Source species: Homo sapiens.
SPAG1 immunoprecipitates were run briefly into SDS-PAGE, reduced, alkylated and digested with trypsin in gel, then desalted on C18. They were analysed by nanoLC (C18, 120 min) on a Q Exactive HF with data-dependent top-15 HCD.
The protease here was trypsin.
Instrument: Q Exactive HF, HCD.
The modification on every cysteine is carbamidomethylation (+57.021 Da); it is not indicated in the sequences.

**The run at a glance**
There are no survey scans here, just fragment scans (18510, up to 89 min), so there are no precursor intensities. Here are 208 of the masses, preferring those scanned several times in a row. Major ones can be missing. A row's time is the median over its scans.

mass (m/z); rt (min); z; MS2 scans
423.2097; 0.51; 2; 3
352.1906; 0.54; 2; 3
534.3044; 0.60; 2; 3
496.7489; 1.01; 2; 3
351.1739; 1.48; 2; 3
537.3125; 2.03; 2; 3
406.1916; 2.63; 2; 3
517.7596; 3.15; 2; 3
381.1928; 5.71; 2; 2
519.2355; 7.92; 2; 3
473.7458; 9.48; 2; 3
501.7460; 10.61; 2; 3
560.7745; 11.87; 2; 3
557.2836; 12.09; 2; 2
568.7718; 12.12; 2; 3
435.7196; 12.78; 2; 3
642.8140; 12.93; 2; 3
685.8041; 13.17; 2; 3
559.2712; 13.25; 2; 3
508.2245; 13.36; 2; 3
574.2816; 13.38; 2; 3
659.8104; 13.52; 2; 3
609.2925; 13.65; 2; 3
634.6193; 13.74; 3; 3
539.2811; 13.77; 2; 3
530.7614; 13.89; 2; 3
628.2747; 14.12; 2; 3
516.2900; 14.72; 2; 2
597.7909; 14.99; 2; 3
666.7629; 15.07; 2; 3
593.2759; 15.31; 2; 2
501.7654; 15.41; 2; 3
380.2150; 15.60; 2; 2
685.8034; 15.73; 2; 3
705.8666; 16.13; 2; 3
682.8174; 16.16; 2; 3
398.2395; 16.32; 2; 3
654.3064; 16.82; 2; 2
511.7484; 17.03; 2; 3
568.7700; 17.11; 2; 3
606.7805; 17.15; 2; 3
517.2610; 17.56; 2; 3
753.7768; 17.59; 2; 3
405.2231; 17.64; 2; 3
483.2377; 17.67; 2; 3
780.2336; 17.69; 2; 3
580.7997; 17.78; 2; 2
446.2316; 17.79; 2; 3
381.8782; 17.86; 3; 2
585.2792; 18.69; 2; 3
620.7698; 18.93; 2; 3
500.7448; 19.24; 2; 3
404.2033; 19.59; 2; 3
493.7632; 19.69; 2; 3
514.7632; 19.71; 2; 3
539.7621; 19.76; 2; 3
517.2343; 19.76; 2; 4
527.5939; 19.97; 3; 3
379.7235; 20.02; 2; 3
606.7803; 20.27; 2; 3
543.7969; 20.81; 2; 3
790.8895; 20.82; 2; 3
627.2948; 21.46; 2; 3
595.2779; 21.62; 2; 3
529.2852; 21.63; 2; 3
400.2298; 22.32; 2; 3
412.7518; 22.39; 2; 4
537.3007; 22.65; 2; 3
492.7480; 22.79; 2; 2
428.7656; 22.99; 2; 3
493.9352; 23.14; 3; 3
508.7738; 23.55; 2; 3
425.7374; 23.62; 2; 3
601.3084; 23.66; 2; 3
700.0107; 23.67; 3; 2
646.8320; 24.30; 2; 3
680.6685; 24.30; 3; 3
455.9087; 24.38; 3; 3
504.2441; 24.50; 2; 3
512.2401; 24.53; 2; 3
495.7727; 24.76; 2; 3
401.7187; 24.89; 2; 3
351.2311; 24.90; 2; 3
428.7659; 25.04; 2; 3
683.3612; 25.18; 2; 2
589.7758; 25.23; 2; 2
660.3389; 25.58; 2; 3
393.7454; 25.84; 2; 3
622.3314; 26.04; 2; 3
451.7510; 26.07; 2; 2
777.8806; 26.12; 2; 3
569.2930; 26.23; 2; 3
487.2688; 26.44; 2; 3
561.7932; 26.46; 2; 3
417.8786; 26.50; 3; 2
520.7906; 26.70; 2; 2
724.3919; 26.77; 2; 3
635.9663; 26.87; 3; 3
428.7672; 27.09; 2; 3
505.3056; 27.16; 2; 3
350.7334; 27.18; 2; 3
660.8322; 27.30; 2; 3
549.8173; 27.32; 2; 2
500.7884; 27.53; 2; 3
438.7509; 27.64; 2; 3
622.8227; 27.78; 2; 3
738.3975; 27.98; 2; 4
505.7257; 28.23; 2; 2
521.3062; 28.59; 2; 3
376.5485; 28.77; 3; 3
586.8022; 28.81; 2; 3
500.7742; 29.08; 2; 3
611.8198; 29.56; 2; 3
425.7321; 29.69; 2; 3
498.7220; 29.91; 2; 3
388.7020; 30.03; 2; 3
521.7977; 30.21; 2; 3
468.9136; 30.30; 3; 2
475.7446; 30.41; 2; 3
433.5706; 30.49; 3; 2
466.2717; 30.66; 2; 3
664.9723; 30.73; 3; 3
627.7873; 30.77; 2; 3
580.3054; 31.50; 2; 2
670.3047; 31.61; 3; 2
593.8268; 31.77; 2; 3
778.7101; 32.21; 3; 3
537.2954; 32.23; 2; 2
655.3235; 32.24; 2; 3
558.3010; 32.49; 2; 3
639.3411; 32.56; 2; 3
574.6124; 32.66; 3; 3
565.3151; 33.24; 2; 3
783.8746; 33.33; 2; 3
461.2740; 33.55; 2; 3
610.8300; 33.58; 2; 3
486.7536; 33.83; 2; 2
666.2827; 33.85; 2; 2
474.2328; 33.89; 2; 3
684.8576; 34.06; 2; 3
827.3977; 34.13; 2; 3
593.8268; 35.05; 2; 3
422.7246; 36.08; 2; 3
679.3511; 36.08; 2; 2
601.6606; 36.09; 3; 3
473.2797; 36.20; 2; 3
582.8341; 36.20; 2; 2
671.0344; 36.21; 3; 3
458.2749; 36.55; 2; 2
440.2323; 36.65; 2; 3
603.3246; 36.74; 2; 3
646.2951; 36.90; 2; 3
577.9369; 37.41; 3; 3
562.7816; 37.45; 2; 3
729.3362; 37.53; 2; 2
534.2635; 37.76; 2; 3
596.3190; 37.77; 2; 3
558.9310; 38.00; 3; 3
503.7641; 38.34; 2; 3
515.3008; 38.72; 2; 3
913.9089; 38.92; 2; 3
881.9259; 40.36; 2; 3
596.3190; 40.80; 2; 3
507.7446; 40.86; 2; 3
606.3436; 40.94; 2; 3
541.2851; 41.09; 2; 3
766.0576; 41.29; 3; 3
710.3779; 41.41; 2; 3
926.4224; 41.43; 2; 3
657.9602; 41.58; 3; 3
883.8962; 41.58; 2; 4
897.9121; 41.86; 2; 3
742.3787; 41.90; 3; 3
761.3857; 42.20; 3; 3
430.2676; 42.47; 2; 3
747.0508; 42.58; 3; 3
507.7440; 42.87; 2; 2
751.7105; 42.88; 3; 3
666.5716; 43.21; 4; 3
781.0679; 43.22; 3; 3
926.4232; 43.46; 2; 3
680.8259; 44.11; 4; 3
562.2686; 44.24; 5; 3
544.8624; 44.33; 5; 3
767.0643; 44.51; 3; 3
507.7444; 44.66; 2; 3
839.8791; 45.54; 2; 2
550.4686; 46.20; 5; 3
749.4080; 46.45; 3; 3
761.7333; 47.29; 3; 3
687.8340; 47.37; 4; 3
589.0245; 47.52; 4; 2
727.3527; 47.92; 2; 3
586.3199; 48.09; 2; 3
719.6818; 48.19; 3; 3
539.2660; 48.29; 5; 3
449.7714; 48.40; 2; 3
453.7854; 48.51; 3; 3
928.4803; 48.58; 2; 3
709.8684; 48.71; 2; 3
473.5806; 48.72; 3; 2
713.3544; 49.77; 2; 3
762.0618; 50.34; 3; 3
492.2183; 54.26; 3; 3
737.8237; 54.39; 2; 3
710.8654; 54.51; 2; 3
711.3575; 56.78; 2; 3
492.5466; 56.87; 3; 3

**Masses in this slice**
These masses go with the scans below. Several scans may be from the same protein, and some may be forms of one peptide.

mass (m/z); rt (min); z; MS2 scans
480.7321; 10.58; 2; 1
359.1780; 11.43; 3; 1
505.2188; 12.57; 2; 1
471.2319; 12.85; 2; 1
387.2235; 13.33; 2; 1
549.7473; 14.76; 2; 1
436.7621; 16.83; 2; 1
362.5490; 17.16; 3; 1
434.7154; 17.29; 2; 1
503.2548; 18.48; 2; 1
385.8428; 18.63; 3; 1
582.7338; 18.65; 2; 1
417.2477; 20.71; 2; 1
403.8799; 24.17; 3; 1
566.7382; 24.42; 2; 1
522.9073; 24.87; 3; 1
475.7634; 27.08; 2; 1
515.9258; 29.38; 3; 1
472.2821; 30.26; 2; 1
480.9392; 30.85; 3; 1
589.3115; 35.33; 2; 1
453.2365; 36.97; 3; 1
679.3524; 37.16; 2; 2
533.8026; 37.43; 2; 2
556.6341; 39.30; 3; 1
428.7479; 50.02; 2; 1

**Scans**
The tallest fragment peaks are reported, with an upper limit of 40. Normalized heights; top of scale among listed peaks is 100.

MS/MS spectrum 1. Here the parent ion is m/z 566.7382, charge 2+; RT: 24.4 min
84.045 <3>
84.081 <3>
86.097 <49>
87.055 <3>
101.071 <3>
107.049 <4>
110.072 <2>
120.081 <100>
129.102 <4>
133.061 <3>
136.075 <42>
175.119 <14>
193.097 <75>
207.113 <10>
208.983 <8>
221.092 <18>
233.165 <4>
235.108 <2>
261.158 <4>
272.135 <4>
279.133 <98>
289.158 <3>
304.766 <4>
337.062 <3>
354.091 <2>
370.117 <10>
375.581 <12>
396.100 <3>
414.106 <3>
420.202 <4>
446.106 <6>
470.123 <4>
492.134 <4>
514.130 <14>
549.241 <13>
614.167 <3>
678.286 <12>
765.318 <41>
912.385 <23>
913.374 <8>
Best hit: GYFSEEMNR
Posterior probability: 0.99
Next best: nothing close
Source protein: Plectin (PLEC, Q15149)
Fragment ions:
- 175.119: y1
- 289.158: y2
- 420.202: y3
- 549.241: y4
- 678.286: y5
- 765.318: y6
- 912.385: y7
- 221.092: b2
- 272.135: y2-17
- 193.097: a2
- 207.113: int FS-28
- 235.108: int FS
- 84.045: E-18 immonium
- 87.055: N immonium
- 120.081: F immonium
- 136.075: Y immonium

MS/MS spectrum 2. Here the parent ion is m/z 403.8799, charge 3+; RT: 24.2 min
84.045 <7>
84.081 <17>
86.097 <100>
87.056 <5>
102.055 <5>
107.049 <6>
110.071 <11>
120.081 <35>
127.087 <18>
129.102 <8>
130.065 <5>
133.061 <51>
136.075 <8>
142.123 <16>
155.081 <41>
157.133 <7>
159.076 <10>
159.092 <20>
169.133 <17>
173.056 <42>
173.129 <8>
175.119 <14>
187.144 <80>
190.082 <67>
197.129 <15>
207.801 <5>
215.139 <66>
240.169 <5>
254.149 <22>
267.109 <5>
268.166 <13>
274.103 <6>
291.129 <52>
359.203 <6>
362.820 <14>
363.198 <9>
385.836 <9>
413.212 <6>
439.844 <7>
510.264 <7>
Best hit: none found

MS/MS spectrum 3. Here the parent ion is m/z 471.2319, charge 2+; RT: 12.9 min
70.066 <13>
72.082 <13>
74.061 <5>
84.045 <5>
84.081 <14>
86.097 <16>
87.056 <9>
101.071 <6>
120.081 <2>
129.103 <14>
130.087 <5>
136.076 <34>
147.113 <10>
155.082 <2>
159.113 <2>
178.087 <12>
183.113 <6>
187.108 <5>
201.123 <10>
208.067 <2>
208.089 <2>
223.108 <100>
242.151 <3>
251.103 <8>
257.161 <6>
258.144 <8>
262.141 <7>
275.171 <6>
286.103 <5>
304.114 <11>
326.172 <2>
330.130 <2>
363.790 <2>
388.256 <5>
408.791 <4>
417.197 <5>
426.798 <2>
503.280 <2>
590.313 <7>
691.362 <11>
Best hit: SYTSDLQK
Posterior probability: 0.99
Next best: nothing close
Source protein: LIM domain only protein 7 (LMO7, Q8WWI1)
Fragment ions:
- 147.113: y1
- 275.171: y2
- 388.256: y3
- 503.280: y4
- 590.313: y5
- 691.362: y6
- 251.103: b2
- 129.103: y1-18
- 130.087: y1-17
- 257.161: y2-18
- 258.144: y2-17
- 223.108: a2
- 242.151: int LQ
- 286.103: int TSD-18
- 304.114: int TSD
- 417.197: int TSDL
- 74.061: T immonium
- 84.045: Q-17 immonium
- 84.081: K-17 immonium
- 86.097: L/I immonium
- 101.071: Q immonium
- 136.076: Y immonium

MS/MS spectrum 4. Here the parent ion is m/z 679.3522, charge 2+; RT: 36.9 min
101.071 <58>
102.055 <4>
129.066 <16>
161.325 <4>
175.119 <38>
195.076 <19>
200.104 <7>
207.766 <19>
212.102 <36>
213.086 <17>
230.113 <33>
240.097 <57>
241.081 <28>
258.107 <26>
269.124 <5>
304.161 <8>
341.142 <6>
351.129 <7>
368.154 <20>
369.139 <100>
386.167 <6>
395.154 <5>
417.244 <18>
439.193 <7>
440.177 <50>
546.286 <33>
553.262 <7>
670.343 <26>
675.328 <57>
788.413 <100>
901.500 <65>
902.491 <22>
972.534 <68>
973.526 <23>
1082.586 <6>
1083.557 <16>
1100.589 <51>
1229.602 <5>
Best hit: QEQALLEEIER
Posterior probability: 0.99
Next best: nothing close
Source protein: Plectin (PLEC, Q15149)
Fragment ions:
- 175.119: y1
- 304.161: y2
- 417.244: y3
- 546.286: y4
- 675.328: y5
- 788.413: y6
- 901.500: y7
- 972.534: y8
- 1100.589: y9
- 258.107: b2
- 386.167: b3
- 1082.586: y9-18
- 1083.557: y9-17
- 240.097: b2-18
- 241.081: b2-17
- 368.154: b3-18
- 369.139: b3-17
- 439.193: b4-18
- 440.177: b4-17
- 553.262: b5-17
- 101.071: a1
- 230.113: a2
- 670.343: p-18^2+
- 200.104: int QA
- 102.055: E immonium

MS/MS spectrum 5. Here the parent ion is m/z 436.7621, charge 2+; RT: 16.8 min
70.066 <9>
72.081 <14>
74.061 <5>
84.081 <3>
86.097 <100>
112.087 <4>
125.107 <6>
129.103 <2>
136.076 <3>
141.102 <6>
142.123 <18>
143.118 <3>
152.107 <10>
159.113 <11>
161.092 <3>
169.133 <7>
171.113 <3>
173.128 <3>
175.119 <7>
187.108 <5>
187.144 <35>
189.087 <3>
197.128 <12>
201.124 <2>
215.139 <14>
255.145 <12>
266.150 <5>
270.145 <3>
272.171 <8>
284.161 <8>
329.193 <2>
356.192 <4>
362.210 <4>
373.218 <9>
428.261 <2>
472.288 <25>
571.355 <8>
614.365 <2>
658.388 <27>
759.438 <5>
Best hit: LTSVVTPR
Posterior probability: 0.99
Next best: nothing close
Source protein: LIM domain only protein 7 (LMO7, Q8WWI1)
Fragment ions:
- 175.119: y1
- 272.171: y2
- 373.218: y3
- 472.288: y4
- 571.355: y5
- 658.388: y6
- 759.438: y7
- 215.139: b2
- 255.145: y2-17
- 356.192: y3-17
- 197.128: b2-18
- 284.161: b3-18
- 187.144: a2
- 159.113: int SV-28
- 161.092: int TS-28
- 173.128: int VT-28
- 187.108: int SV
- 189.087: int TS
- 201.124: int VT
- 70.066: P immonium
- 72.081: V immonium
- 74.061: T immonium
- 86.097: L/I immonium
- 112.087: R-17 immonium

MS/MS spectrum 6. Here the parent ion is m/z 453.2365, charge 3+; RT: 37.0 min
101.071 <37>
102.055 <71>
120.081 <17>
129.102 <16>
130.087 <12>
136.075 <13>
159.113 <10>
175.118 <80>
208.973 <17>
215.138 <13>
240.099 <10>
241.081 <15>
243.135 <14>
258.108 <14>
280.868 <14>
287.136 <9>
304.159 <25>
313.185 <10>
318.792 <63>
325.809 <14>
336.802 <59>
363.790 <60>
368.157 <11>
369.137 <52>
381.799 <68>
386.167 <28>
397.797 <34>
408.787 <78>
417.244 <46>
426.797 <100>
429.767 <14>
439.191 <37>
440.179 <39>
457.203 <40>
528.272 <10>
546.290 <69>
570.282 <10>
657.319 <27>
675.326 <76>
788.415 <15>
The same neutral mass as scan 4, in a different charge state and at about the same time. Shared peaks include that scan's b2, b3, y1, y2, y3, y4, y5 and y6.
Best hit: QEQALLEEIER
Posterior probability: 0.99
Next best: nothing close
Source protein: Plectin (PLEC, Q15149)
Fragment ions:
- 175.118: y1
- 304.159: y2
- 417.244: y3
- 546.290: y4
- 675.326: y5
- 788.415: y6
- 258.108: b2
- 386.167: b3
- 457.203: b4
- 570.282: b5
- 287.136: y2-17
- 528.272: y4-18
- 657.319: y5-18
- 240.099: b2-18
- 241.081: b2-17
- 368.157: b3-18
- 369.137: b3-17
- 439.191: b4-18
- 440.179: b4-17
- 101.071: a1
- 215.138: int LE-28
- 243.135: int LE
- 313.185: int QAL
- 102.055: E immonium

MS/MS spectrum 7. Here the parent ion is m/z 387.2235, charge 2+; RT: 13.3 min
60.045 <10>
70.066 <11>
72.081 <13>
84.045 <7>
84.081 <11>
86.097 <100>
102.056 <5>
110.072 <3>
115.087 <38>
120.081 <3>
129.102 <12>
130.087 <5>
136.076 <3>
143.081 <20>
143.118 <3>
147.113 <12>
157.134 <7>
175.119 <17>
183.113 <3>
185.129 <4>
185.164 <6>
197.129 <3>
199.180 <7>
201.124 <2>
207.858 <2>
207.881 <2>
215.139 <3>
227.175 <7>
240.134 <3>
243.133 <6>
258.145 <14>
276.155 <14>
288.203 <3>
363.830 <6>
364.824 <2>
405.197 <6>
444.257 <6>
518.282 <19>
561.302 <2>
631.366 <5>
Best hit: AAILEEK
Posterior probability: 0.99
Next best: nothing close
Source protein: Myosin-14 (MYH14, Q7Z406) (or a close relative)
Fragment ions:
- 147.113: y1
- 276.155: y2
- 405.197: y3
- 518.282: y4
- 631.366: y5
- 143.081: b2
- 129.102: y1-18
- 130.087: y1-17
- 258.145: y2-18
- 115.087: a2
- 157.134: int AI-28
- 185.129: int AI
- 199.180: int IL-28
- 215.139: int LE-28
- 227.175: int IL
- 243.133: int LE
- 84.045: E-18 immonium
- 84.081: K-17 immonium
- 86.097: L/I immonium
- 102.056: E immonium

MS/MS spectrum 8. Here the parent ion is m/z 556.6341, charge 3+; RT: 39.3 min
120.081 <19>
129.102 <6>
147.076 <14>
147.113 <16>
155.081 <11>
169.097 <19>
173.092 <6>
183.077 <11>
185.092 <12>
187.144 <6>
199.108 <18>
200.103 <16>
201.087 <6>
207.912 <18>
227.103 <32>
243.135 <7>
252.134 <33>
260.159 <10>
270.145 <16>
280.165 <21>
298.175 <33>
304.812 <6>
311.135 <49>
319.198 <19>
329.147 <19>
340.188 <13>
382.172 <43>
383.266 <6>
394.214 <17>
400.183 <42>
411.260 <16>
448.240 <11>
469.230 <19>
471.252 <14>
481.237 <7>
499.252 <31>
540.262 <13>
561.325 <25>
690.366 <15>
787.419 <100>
Best hit: EAQAVPATLPELEATK
Posterior probability: 0.99
Next best: nothing close
Source protein: Plectin (PLEC, Q15149)
Fragment ions:
- 147.113: y1
- 319.198: y3
- 448.240: y4
- 561.325: y5
- 690.366: y6
- 787.419: y7
- 394.214: y7^2+
- 201.087: b2
- 329.147: b3
- 400.183: b4
- 499.252: b5
- 129.102: y1-18
- 183.077: b2-18
- 311.135: b3-18
- 382.172: b4-18
- 481.237: b5-18
- 173.092: a2
- 169.097: int PA
- 199.108: int PE-28
- 200.103: int AQ
- 227.103: int PE
- 243.135: int EL
- 252.134: int PAT-18
- 270.145: int PAT
- 340.188: int LPE
- 469.230: int PELE

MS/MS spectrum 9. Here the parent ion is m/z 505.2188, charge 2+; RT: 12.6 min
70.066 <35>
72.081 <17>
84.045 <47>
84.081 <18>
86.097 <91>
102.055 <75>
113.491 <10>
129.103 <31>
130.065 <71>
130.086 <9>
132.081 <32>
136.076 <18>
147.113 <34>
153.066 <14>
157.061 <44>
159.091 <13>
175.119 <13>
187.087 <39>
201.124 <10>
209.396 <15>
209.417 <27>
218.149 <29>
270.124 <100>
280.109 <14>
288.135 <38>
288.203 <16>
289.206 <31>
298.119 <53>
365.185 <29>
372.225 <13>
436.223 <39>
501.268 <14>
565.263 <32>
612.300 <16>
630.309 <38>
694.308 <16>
Best hit: EWEEAM[+15.9949]AK
Posterior probability: 0.99
Next best: nothing close
Source protein: LIM domain only protein 7 (LMO7, Q8WWI1)
Fragment ions:
- 147.113: y1
- 218.149: y2
- 365.185: y3
- 436.223: y4
- 565.263: y5
- 694.308: y6
- 129.103: y1-18
- 130.086: y1-17
- 201.124: y2-17
- 372.225: y4-64
- 501.268: y5-64
- 630.309: y6-64
- 298.119: b2-18
- 102.055: a1
- 288.135: a2
- 84.045: E-18 immonium
- 84.081: K-17 immonium
- 159.091: W immonium

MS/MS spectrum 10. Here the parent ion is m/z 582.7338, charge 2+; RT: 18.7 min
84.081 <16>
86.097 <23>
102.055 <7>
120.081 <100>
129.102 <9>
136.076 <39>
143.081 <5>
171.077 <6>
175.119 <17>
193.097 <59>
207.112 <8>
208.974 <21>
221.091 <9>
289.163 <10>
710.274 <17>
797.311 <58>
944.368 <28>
Compared with scan 1, the neutral mass is about 31.99 Da heavier. Recurring here: scan 1's b2, y1 and y2. Shifted by that mass: scan 1's y5 to 710.274, y6 to 797.311, y7 to 944.368.
Best hit: GYFSEEM[+31.9898]NR
Posterior probability: 0.85
Next best: nothing close
Source protein: Plectin (PLEC, Q15149)
Fragment ions:
- 175.119: y1
- 289.163: y2
- 710.274: y5
- 797.311: y6
- 944.368: y7
- 221.091: b2
- 193.097: a2
- 102.055: E immonium
- 120.081: F immonium
- 136.076: Y immonium

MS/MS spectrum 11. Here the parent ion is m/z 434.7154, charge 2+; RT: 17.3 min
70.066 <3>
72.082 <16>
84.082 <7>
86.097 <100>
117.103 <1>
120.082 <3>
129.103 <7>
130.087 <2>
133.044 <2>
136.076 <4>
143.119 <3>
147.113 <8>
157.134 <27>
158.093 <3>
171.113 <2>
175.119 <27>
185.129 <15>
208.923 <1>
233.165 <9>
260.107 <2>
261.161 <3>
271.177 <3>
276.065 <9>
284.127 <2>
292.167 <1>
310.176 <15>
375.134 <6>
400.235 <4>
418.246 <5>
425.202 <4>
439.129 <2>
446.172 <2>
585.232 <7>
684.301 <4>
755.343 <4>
Best hit: LAVCDYK
Posterior probability: 0.99
Next best: nothing close
Source protein: Plectin (PLEC, Q15149)
Fragment ions:
- 147.113: y1
- 310.176: y2
- 425.202: y3
- 585.232: y4
- 684.301: y5
- 755.343: y6
- 185.129: b2
- 129.103: y1-18
- 130.087: y1-17
- 292.167: y2-18
- 157.134: a2
- 143.119: int AV-28
- 171.113: int AV
- 260.107: int VC
- 276.065: int CD
- 375.134: int VCD
- 439.129: int CDY
- 446.172: int AVCD
- 72.082: V immonium
- 84.082: K-17 immonium
- 86.097: L/I immonium
- 133.044: C(cam) immonium
- 136.076: Y immonium

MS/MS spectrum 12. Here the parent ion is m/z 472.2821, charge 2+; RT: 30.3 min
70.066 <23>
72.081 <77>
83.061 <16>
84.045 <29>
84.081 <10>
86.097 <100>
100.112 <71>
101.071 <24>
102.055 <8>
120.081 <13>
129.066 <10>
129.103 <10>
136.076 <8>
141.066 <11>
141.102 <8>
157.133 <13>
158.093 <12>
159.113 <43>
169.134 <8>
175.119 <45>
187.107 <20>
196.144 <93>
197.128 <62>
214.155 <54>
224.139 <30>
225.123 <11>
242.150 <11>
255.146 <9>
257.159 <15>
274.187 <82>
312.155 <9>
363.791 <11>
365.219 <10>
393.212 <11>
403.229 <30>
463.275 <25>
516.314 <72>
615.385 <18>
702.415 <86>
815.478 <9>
Best hit: QLSVLEVR
Posterior probability: 0.99
Next best: nothing close
Source protein: Histo-blood group ABO system transferase (ABO, P16442)
Fragment ions:
- 175.119: y1
- 274.187: y2
- 403.229: y3
- 516.314: y4
- 615.385: y5
- 702.415: y6
- 242.150: b2
- 158.093: y1-17
- 257.159: y2-17
- 224.139: b2-18
- 225.123: b2-17
- 312.155: b3-17
- 101.071: a1
- 214.155: a2
- 463.275: p-18^2+
- 159.113: int SV-28
- 187.107: int SV
- 72.081: V immonium
- 84.045: E-18 immonium
- 86.097: L/I immonium
- 102.055: E immonium

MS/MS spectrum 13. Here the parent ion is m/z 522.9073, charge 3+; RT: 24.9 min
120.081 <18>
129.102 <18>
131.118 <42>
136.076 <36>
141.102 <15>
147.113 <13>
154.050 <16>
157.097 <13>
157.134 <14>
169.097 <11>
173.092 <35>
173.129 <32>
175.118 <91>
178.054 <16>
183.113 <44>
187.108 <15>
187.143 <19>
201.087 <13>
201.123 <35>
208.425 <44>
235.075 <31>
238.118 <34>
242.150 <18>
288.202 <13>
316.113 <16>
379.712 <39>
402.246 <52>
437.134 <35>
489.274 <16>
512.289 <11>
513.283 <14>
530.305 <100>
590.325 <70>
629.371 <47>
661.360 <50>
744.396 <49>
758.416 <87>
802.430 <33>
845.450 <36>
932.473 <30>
Best hit: SM[+15.9949]SDVSAEDVQNLR
Posterior probability: 0.99
Next best: nothing close
Source protein: LIM domain only protein 7 (LMO7, Q8WWI1)
Fragment ions:
- 175.118: y1
- 288.202: y2
- 402.246: y3
- 530.305: y4
- 629.371: y5
- 744.396: y6
- 235.075: b2
- 437.134: b4
- 512.289: y4-18
- 513.283: y4-17
- 316.113: int AED
Another precursor seems to contribute: LSSPATLNSR, charge 2, m/z 523.28; its peaks: b2 201.123, y4 489.274, y5 590.325, y6 661.360, y7 758.416, y8 845.450, y9 932.473

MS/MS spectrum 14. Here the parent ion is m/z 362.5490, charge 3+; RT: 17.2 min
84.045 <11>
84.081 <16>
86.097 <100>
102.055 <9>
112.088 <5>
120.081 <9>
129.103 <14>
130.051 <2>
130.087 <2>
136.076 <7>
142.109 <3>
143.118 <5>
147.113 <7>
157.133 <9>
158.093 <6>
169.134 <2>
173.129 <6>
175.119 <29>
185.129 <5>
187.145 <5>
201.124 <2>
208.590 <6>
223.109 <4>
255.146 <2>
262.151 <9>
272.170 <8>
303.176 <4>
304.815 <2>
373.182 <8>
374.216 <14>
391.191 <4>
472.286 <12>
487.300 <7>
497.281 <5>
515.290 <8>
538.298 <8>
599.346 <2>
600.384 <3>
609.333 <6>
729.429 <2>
Best hit: LDKELLAQR
Posterior probability: 0.99
Next best: nothing close
Source protein: Cingulin (CGN, Q9P2M7)
Fragment ions:
- 175.119: y1
- 303.176: y2
- 374.216: y3
- 487.300: y4
- 600.384: y5
- 729.429: y6
- 599.346: b5
- 158.093: y1-17
- 201.124: a2
- 157.133: int LA-28
- 185.129: int LA
- 84.045: E-18 immonium
- 84.081: K-17 immonium
- 86.097: L/I immonium
- 102.055: E immonium
- 112.088: R-17 immonium

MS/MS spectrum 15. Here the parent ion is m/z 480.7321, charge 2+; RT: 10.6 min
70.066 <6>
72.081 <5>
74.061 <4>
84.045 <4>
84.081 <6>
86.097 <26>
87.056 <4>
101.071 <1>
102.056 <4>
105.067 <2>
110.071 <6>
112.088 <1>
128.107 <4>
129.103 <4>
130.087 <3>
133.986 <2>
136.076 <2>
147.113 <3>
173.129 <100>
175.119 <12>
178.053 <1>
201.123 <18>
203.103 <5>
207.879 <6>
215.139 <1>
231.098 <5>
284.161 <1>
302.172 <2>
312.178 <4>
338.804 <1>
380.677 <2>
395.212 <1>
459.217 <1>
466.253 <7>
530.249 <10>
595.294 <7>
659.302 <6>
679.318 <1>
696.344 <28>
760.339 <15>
Best hit: SITEAM[+15.9949]HR
Posterior probability: 0.99
Next best: nothing close
Source protein: Plectin (PLEC, Q15149)
Fragment ions:
- 175.119: y1
- 312.178: y2
- 459.217: y3
- 530.249: y4
- 659.302: y5
- 760.339: y6
- 380.677: y6^2+
- 201.123: b2
- 302.172: b3
- 395.212: y3-64
- 466.253: y4-64
- 595.294: y5-64
- 696.344: y6-64
- 284.161: b3-18
- 173.129: a2
- 203.103: int TE-28
- 215.139: int IT
- 231.098: int TE
- 74.061: T immonium
- 84.045: E-18 immonium
- 86.097: L/I immonium
- 102.056: E immonium
- 110.071: H immonium
- 112.088: R-17 immonium

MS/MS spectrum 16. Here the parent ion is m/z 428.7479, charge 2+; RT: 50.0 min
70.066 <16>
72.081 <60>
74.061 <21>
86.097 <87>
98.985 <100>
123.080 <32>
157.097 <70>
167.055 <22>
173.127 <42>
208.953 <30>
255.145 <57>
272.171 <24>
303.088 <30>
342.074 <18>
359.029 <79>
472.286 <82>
Best hit: VGVEVTPR
Posterior probability: 0.90
Next best: nothing close
Source protein: Isoform 3 of SWI/SNF-related matrix-associated actin-dependent regulator of chromatin subfamily D member 2 (SMARCD2, Q92925-3)
Fragment ions:
- 272.171: y2
- 472.286: y4
- 157.097: b2
- 255.145: y2-17
- 70.066: P immonium
- 72.081: V immonium
- 74.061: T immonium

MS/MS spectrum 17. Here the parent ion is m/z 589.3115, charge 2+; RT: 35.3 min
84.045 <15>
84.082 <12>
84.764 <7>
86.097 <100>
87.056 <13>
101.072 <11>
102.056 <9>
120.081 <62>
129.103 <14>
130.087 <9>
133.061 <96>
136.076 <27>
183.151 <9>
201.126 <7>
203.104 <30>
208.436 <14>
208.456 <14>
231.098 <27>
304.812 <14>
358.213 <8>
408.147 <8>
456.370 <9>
Best hit: no confident match

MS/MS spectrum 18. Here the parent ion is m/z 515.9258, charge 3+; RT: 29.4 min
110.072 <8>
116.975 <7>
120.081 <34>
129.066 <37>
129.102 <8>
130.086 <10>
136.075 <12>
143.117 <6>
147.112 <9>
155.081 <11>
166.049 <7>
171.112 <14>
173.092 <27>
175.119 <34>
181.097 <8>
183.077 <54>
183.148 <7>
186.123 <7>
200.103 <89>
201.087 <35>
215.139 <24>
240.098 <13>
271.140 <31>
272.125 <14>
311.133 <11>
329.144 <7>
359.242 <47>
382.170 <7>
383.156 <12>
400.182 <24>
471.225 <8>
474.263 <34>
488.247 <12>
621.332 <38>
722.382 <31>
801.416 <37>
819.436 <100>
Best hit: AQAEAQQPTFDALR
Posterior probability: 0.99
Next best: nothing close
Source protein: Plectin (PLEC, Q15149)
Fragment ions:
- 175.119: y1
- 359.242: y3
- 474.263: y4
- 621.332: y5
- 722.382: y6
- 819.436: y7
- 200.103: b2
- 271.140: b3
- 400.182: b4
- 471.225: b5
- 183.077: b2-17
- 382.170: b4-18
- 383.156: b4-17
- 173.092: int AE-28
- 201.087: int AE
- 272.125: int AEA
- 311.133: int QAE-18
- 329.144: int QAE
- 120.081: F immonium

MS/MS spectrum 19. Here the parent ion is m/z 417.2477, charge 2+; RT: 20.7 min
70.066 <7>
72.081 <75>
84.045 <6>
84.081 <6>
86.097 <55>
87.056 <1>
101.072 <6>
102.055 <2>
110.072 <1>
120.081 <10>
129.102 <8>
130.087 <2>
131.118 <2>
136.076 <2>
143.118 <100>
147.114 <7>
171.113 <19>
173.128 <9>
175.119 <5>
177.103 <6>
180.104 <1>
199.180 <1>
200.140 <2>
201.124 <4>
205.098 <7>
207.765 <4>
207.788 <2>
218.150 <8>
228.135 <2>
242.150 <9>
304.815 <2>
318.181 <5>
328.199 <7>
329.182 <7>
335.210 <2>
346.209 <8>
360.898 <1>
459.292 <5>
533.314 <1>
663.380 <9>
Best hit: AVGFIQAK
Posterior probability: 0.99
Next best: nothing close
Source protein: Villin-like protein (VILL, O15195)
Fragment ions:
- 147.114: y1
- 218.150: y2
- 346.209: y3
- 459.292: y4
- 663.380: y6
- 171.113: b2
- 228.135: b3
- 129.102: y1-18
- 130.087: y1-17
- 201.124: y2-17
- 328.199: y3-18
- 329.182: y3-17
- 143.118: a2
- 200.140: a3
- 177.103: int GF-28
- 205.098: int GF
- 242.150: int IQ
- 318.181: int GFI
- 72.081: V immonium
- 84.045: Q-17 immonium
- 84.081: K-17 immonium
- 86.097: L/I immonium
- 101.072: Q immonium
- 120.081: F immonium

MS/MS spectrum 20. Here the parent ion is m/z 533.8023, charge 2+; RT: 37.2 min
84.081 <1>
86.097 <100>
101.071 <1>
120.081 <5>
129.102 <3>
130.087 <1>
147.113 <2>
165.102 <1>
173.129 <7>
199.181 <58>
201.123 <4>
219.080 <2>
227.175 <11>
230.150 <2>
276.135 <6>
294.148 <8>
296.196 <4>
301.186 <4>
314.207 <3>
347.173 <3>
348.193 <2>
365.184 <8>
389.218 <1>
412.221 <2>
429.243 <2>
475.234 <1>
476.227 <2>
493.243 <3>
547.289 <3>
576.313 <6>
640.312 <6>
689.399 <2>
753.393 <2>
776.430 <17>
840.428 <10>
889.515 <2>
Best hit: LISLFQAM[+15.9949]K
Posterior probability: 0.99
Next best: nothing close
Source protein: Plectin (PLEC, Q15149)
Fragment ions:
- 147.113: y1
- 294.148: y2
- 365.184: y3
- 493.243: y4
- 640.312: y5
- 753.393: y6
- 840.428: y7
- 227.175: b2
- 314.207: b3
- 129.102: y1-18
- 130.087: y1-17
- 230.150: y2-64
- 301.186: y3-64
- 347.173: y3-18
- 429.243: y4-64
- 475.234: y4-18
- 576.313: y5-64
- 689.399: y6-64
- 776.430: y7-64
- 889.515: y8-64
- 296.196: b3-18
- 199.181: a2
- 173.129: int IS-28
- 201.123: int IS
- 219.080: int AM[+15.9949]
- 276.135: int FQ
- 348.193: int SLF
- 389.218: int LFQ
- 84.081: K-17 immonium
- 86.097: L/I immonium
- 101.071: Q immonium
- 120.081: F immonium

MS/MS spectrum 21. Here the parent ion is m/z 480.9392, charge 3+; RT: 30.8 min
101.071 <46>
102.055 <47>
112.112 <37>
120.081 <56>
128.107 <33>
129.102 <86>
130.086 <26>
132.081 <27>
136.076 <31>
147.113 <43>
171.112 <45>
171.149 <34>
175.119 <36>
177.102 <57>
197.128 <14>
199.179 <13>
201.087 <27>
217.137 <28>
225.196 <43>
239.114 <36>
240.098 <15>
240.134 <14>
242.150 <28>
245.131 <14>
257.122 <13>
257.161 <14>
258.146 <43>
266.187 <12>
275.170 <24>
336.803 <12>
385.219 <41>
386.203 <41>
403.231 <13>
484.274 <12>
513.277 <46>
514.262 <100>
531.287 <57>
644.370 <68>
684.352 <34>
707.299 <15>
Best hit: [+42.0106]-LKAEAELLQQQK
Posterior probability: 0.85
Next best: nothing close
Source protein: Plectin (PLEC, Q15149)
Fragment ions:
- 147.113: y1
- 275.170: y2
- 403.231: y3
- 531.287: y4
- 644.370: y5
- 484.274: b4
- 684.352: b6
- 129.102: y1-18
- 130.086: y1-17
- 257.161: y2-18
- 258.146: y2-17
- 385.219: y3-18
- 386.203: y3-17
- 513.277: y4-18
- 514.262: y4-17
- 266.187: b2-18
- 128.107: a1
- 101.071: Q immonium
- 102.055: E immonium

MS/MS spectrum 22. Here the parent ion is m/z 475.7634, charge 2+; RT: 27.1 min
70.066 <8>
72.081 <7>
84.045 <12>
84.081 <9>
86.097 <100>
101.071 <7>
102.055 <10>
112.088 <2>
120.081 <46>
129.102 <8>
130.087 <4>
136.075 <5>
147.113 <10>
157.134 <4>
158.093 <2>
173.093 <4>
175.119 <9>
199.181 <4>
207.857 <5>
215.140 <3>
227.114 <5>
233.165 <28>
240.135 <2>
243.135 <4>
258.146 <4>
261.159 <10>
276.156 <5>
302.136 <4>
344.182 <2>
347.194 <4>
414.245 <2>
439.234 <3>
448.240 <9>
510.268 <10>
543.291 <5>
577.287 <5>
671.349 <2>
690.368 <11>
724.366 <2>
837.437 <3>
Best hit: LFLETAEK
Posterior probability: 0.99
Next best: nothing close
Source protein: Histo-blood group ABO system transferase (ABO, P16442)
Fragment ions:
- 147.113: y1
- 276.156: y2
- 347.194: y3
- 448.240: y4
- 577.287: y5
- 690.368: y6
- 837.437: y7
- 261.159: b2
- 129.102: y1-18
- 130.087: y1-17
- 258.146: y2-18
- 233.165: a2
- 173.093: int TA
- 215.140: int LE-28
- 243.135: int LE
- 302.136: int ETA
- 344.182: int LET
- 84.045: E-18 immonium
- 84.081: K-17 immonium
- 86.097: L/I immonium
- 102.055: E immonium
- 120.081: F immonium

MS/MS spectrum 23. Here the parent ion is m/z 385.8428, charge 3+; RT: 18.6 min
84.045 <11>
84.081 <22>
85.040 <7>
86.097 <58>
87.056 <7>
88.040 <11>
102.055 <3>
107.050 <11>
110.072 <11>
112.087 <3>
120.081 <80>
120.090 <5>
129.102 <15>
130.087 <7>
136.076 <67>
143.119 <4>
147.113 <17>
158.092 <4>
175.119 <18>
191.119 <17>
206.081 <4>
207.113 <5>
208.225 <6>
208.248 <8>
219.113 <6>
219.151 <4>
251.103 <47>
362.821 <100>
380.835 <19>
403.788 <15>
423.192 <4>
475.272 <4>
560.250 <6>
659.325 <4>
Best hit: no peptide assigned

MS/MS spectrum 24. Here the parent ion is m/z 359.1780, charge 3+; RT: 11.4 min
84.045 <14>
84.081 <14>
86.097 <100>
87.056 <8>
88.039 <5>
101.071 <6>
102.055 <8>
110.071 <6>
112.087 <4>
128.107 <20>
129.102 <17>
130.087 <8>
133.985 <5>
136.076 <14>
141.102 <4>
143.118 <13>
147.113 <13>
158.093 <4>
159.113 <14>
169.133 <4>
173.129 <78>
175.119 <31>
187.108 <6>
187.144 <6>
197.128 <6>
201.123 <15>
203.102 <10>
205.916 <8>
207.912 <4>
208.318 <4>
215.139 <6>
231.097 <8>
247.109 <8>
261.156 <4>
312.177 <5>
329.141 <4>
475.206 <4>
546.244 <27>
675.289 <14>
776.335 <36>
Best hit: VSITEAM[+31.9898]HR
Posterior probability: 0.90
Next best: nothing close
Source protein: Plectin (PLEC, Q15149)
Fragment ions:
- 175.119: y1
- 312.177: y2
- 475.206: y3
- 546.244: y4
- 675.289: y5
- 776.335: y6
- 187.108: b2
- 158.093: y1-17
- 329.141: y5-18^2+
- 159.113: a2
- 173.129: int SI-28
- 187.144: int IT-28
- 197.128: int IT-18
- 201.123: int SI
- 203.102: int TE-28
- 215.139: int IT
- 231.097: int TE
- 84.045: E-18 immonium
- 86.097: L/I immonium
- 102.055: E immonium
- 110.071: H immonium
- 112.087: R-17 immonium

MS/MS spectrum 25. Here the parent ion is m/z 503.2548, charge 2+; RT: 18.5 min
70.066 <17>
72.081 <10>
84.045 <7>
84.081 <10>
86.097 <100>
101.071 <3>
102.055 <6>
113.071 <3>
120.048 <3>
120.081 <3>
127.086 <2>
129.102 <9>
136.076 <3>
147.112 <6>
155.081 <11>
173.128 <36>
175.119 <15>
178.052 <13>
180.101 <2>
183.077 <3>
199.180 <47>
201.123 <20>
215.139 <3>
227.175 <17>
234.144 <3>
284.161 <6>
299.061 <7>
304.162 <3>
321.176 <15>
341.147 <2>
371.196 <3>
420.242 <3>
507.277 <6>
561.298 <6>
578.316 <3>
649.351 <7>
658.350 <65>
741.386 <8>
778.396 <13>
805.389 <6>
Best hit: SLM[+15.9949]PGSLER
Posterior probability: 0.99
Next best: nothing close
Source protein: Histo-blood group ABO system transferase (ABO, P16442)
Fragment ions:
- 175.119: y1
- 304.162: y2
- 561.298: y5
- 658.350: y6
- 805.389: y7
- 201.123: b2
- 741.386: y7-64
- 284.161: b3-64
- 173.128: a2
- 127.086: int PG-28
- 155.081: int PG
- 70.066: P immonium
- 84.045: E-18 immonium
- 86.097: L/I immonium
- 102.055: E immonium
Another precursor seems to contribute: LLEAASVSSK, charge 2, m/z 502.78; its peaks: y1 147.112, b2 227.175, y2 234.144, y3 321.176, y4 420.242, y5 507.277, y6 578.316, y7 649.351, y8 778.396

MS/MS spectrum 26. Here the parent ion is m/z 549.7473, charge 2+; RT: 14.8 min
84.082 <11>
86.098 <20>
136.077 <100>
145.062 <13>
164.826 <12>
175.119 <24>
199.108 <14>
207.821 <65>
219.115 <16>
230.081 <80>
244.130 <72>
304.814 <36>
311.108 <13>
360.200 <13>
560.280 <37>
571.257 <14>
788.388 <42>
Best hit: YM[+15.9949]DLAENAR
Posterior probability: 0.99
Next best: nothing close
Source protein: Cytospin-A (SPECC1L, Q69YQ0)
Fragment ions:
- 175.119: y1
- 360.200: y3
- 560.280: y5
- 788.388: y7
- 311.108: b2
- 86.098: L/I immonium
- 136.077: Y immonium

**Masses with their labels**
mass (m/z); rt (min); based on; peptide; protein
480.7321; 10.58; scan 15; SITEAM[+15.9949]HR; PLEC
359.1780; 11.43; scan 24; VSITEAM[+31.9898]HR; PLEC
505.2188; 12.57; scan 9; EWEEAM[+15.9949]AK; LMO7
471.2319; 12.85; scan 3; SYTSDLQK; LMO7
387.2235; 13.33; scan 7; AAILEEK; MYH14 (or a close relative)
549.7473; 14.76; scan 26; YM[+15.9949]DLAENAR; SPECC1L
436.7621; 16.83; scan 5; LTSVVTPR; LMO7
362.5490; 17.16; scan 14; LDKELLAQR; CGN
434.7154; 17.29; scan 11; LAVCDYK; PLEC
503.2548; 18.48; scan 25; SLM[+15.9949]PGSLER; ABO
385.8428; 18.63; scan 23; unlabelled; -
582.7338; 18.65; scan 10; GYFSEEM[+31.9898]NR; PLEC
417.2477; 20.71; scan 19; AVGFIQAK; VILL
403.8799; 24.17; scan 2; unlabelled; -
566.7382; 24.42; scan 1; GYFSEEMNR; PLEC
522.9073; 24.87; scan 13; SM[+15.9949]SDVSAEDVQNLR; LMO7
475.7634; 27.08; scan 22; LFLETAEK; ABO
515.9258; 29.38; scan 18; AQAEAQQPTFDALR; PLEC
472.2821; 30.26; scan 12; QLSVLEVR; ABO
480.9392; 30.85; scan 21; [+42.0106]-LKAEAELLQQQK; PLEC
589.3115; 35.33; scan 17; unlabelled; -
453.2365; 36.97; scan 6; QEQALLEEIER; PLEC
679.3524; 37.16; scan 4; QEQALLEEIER; PLEC
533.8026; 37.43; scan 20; LISLFQAM[+15.9949]K; PLEC
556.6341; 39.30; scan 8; EAQAVPATLPELEATK; PLEC
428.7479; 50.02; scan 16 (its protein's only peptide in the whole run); VGVEVTPR; SMARCD2 (rests on one peptide)

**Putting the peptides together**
- Scans 1, 4, 6, 8, 10, 11, 15, 18, 20, 21 and 24: 9 peptides of Plectin (PLEC, Q15149). These scans cover residues 947-953, 1251-1266, 1274-1287, 1387-1397, 2462-2473, 3629-3637, 4159-4167 and 4429-4437 of its 4684 residues.
- Scans 3, 5, 9 and 13: 4 peptides of LIM domain only protein 7 (LMO7, Q8WWI1). These scans cover residues 704-717, 751-758, 908-915 and 1103-1110 of its 1683 residues.
- Scans 12, 22 and 25: 3 peptides of Histo-blood group ABO system transferase (ABO, P16442). These scans cover residues 41-49, 132-139 and 169-176 of its 354 residues.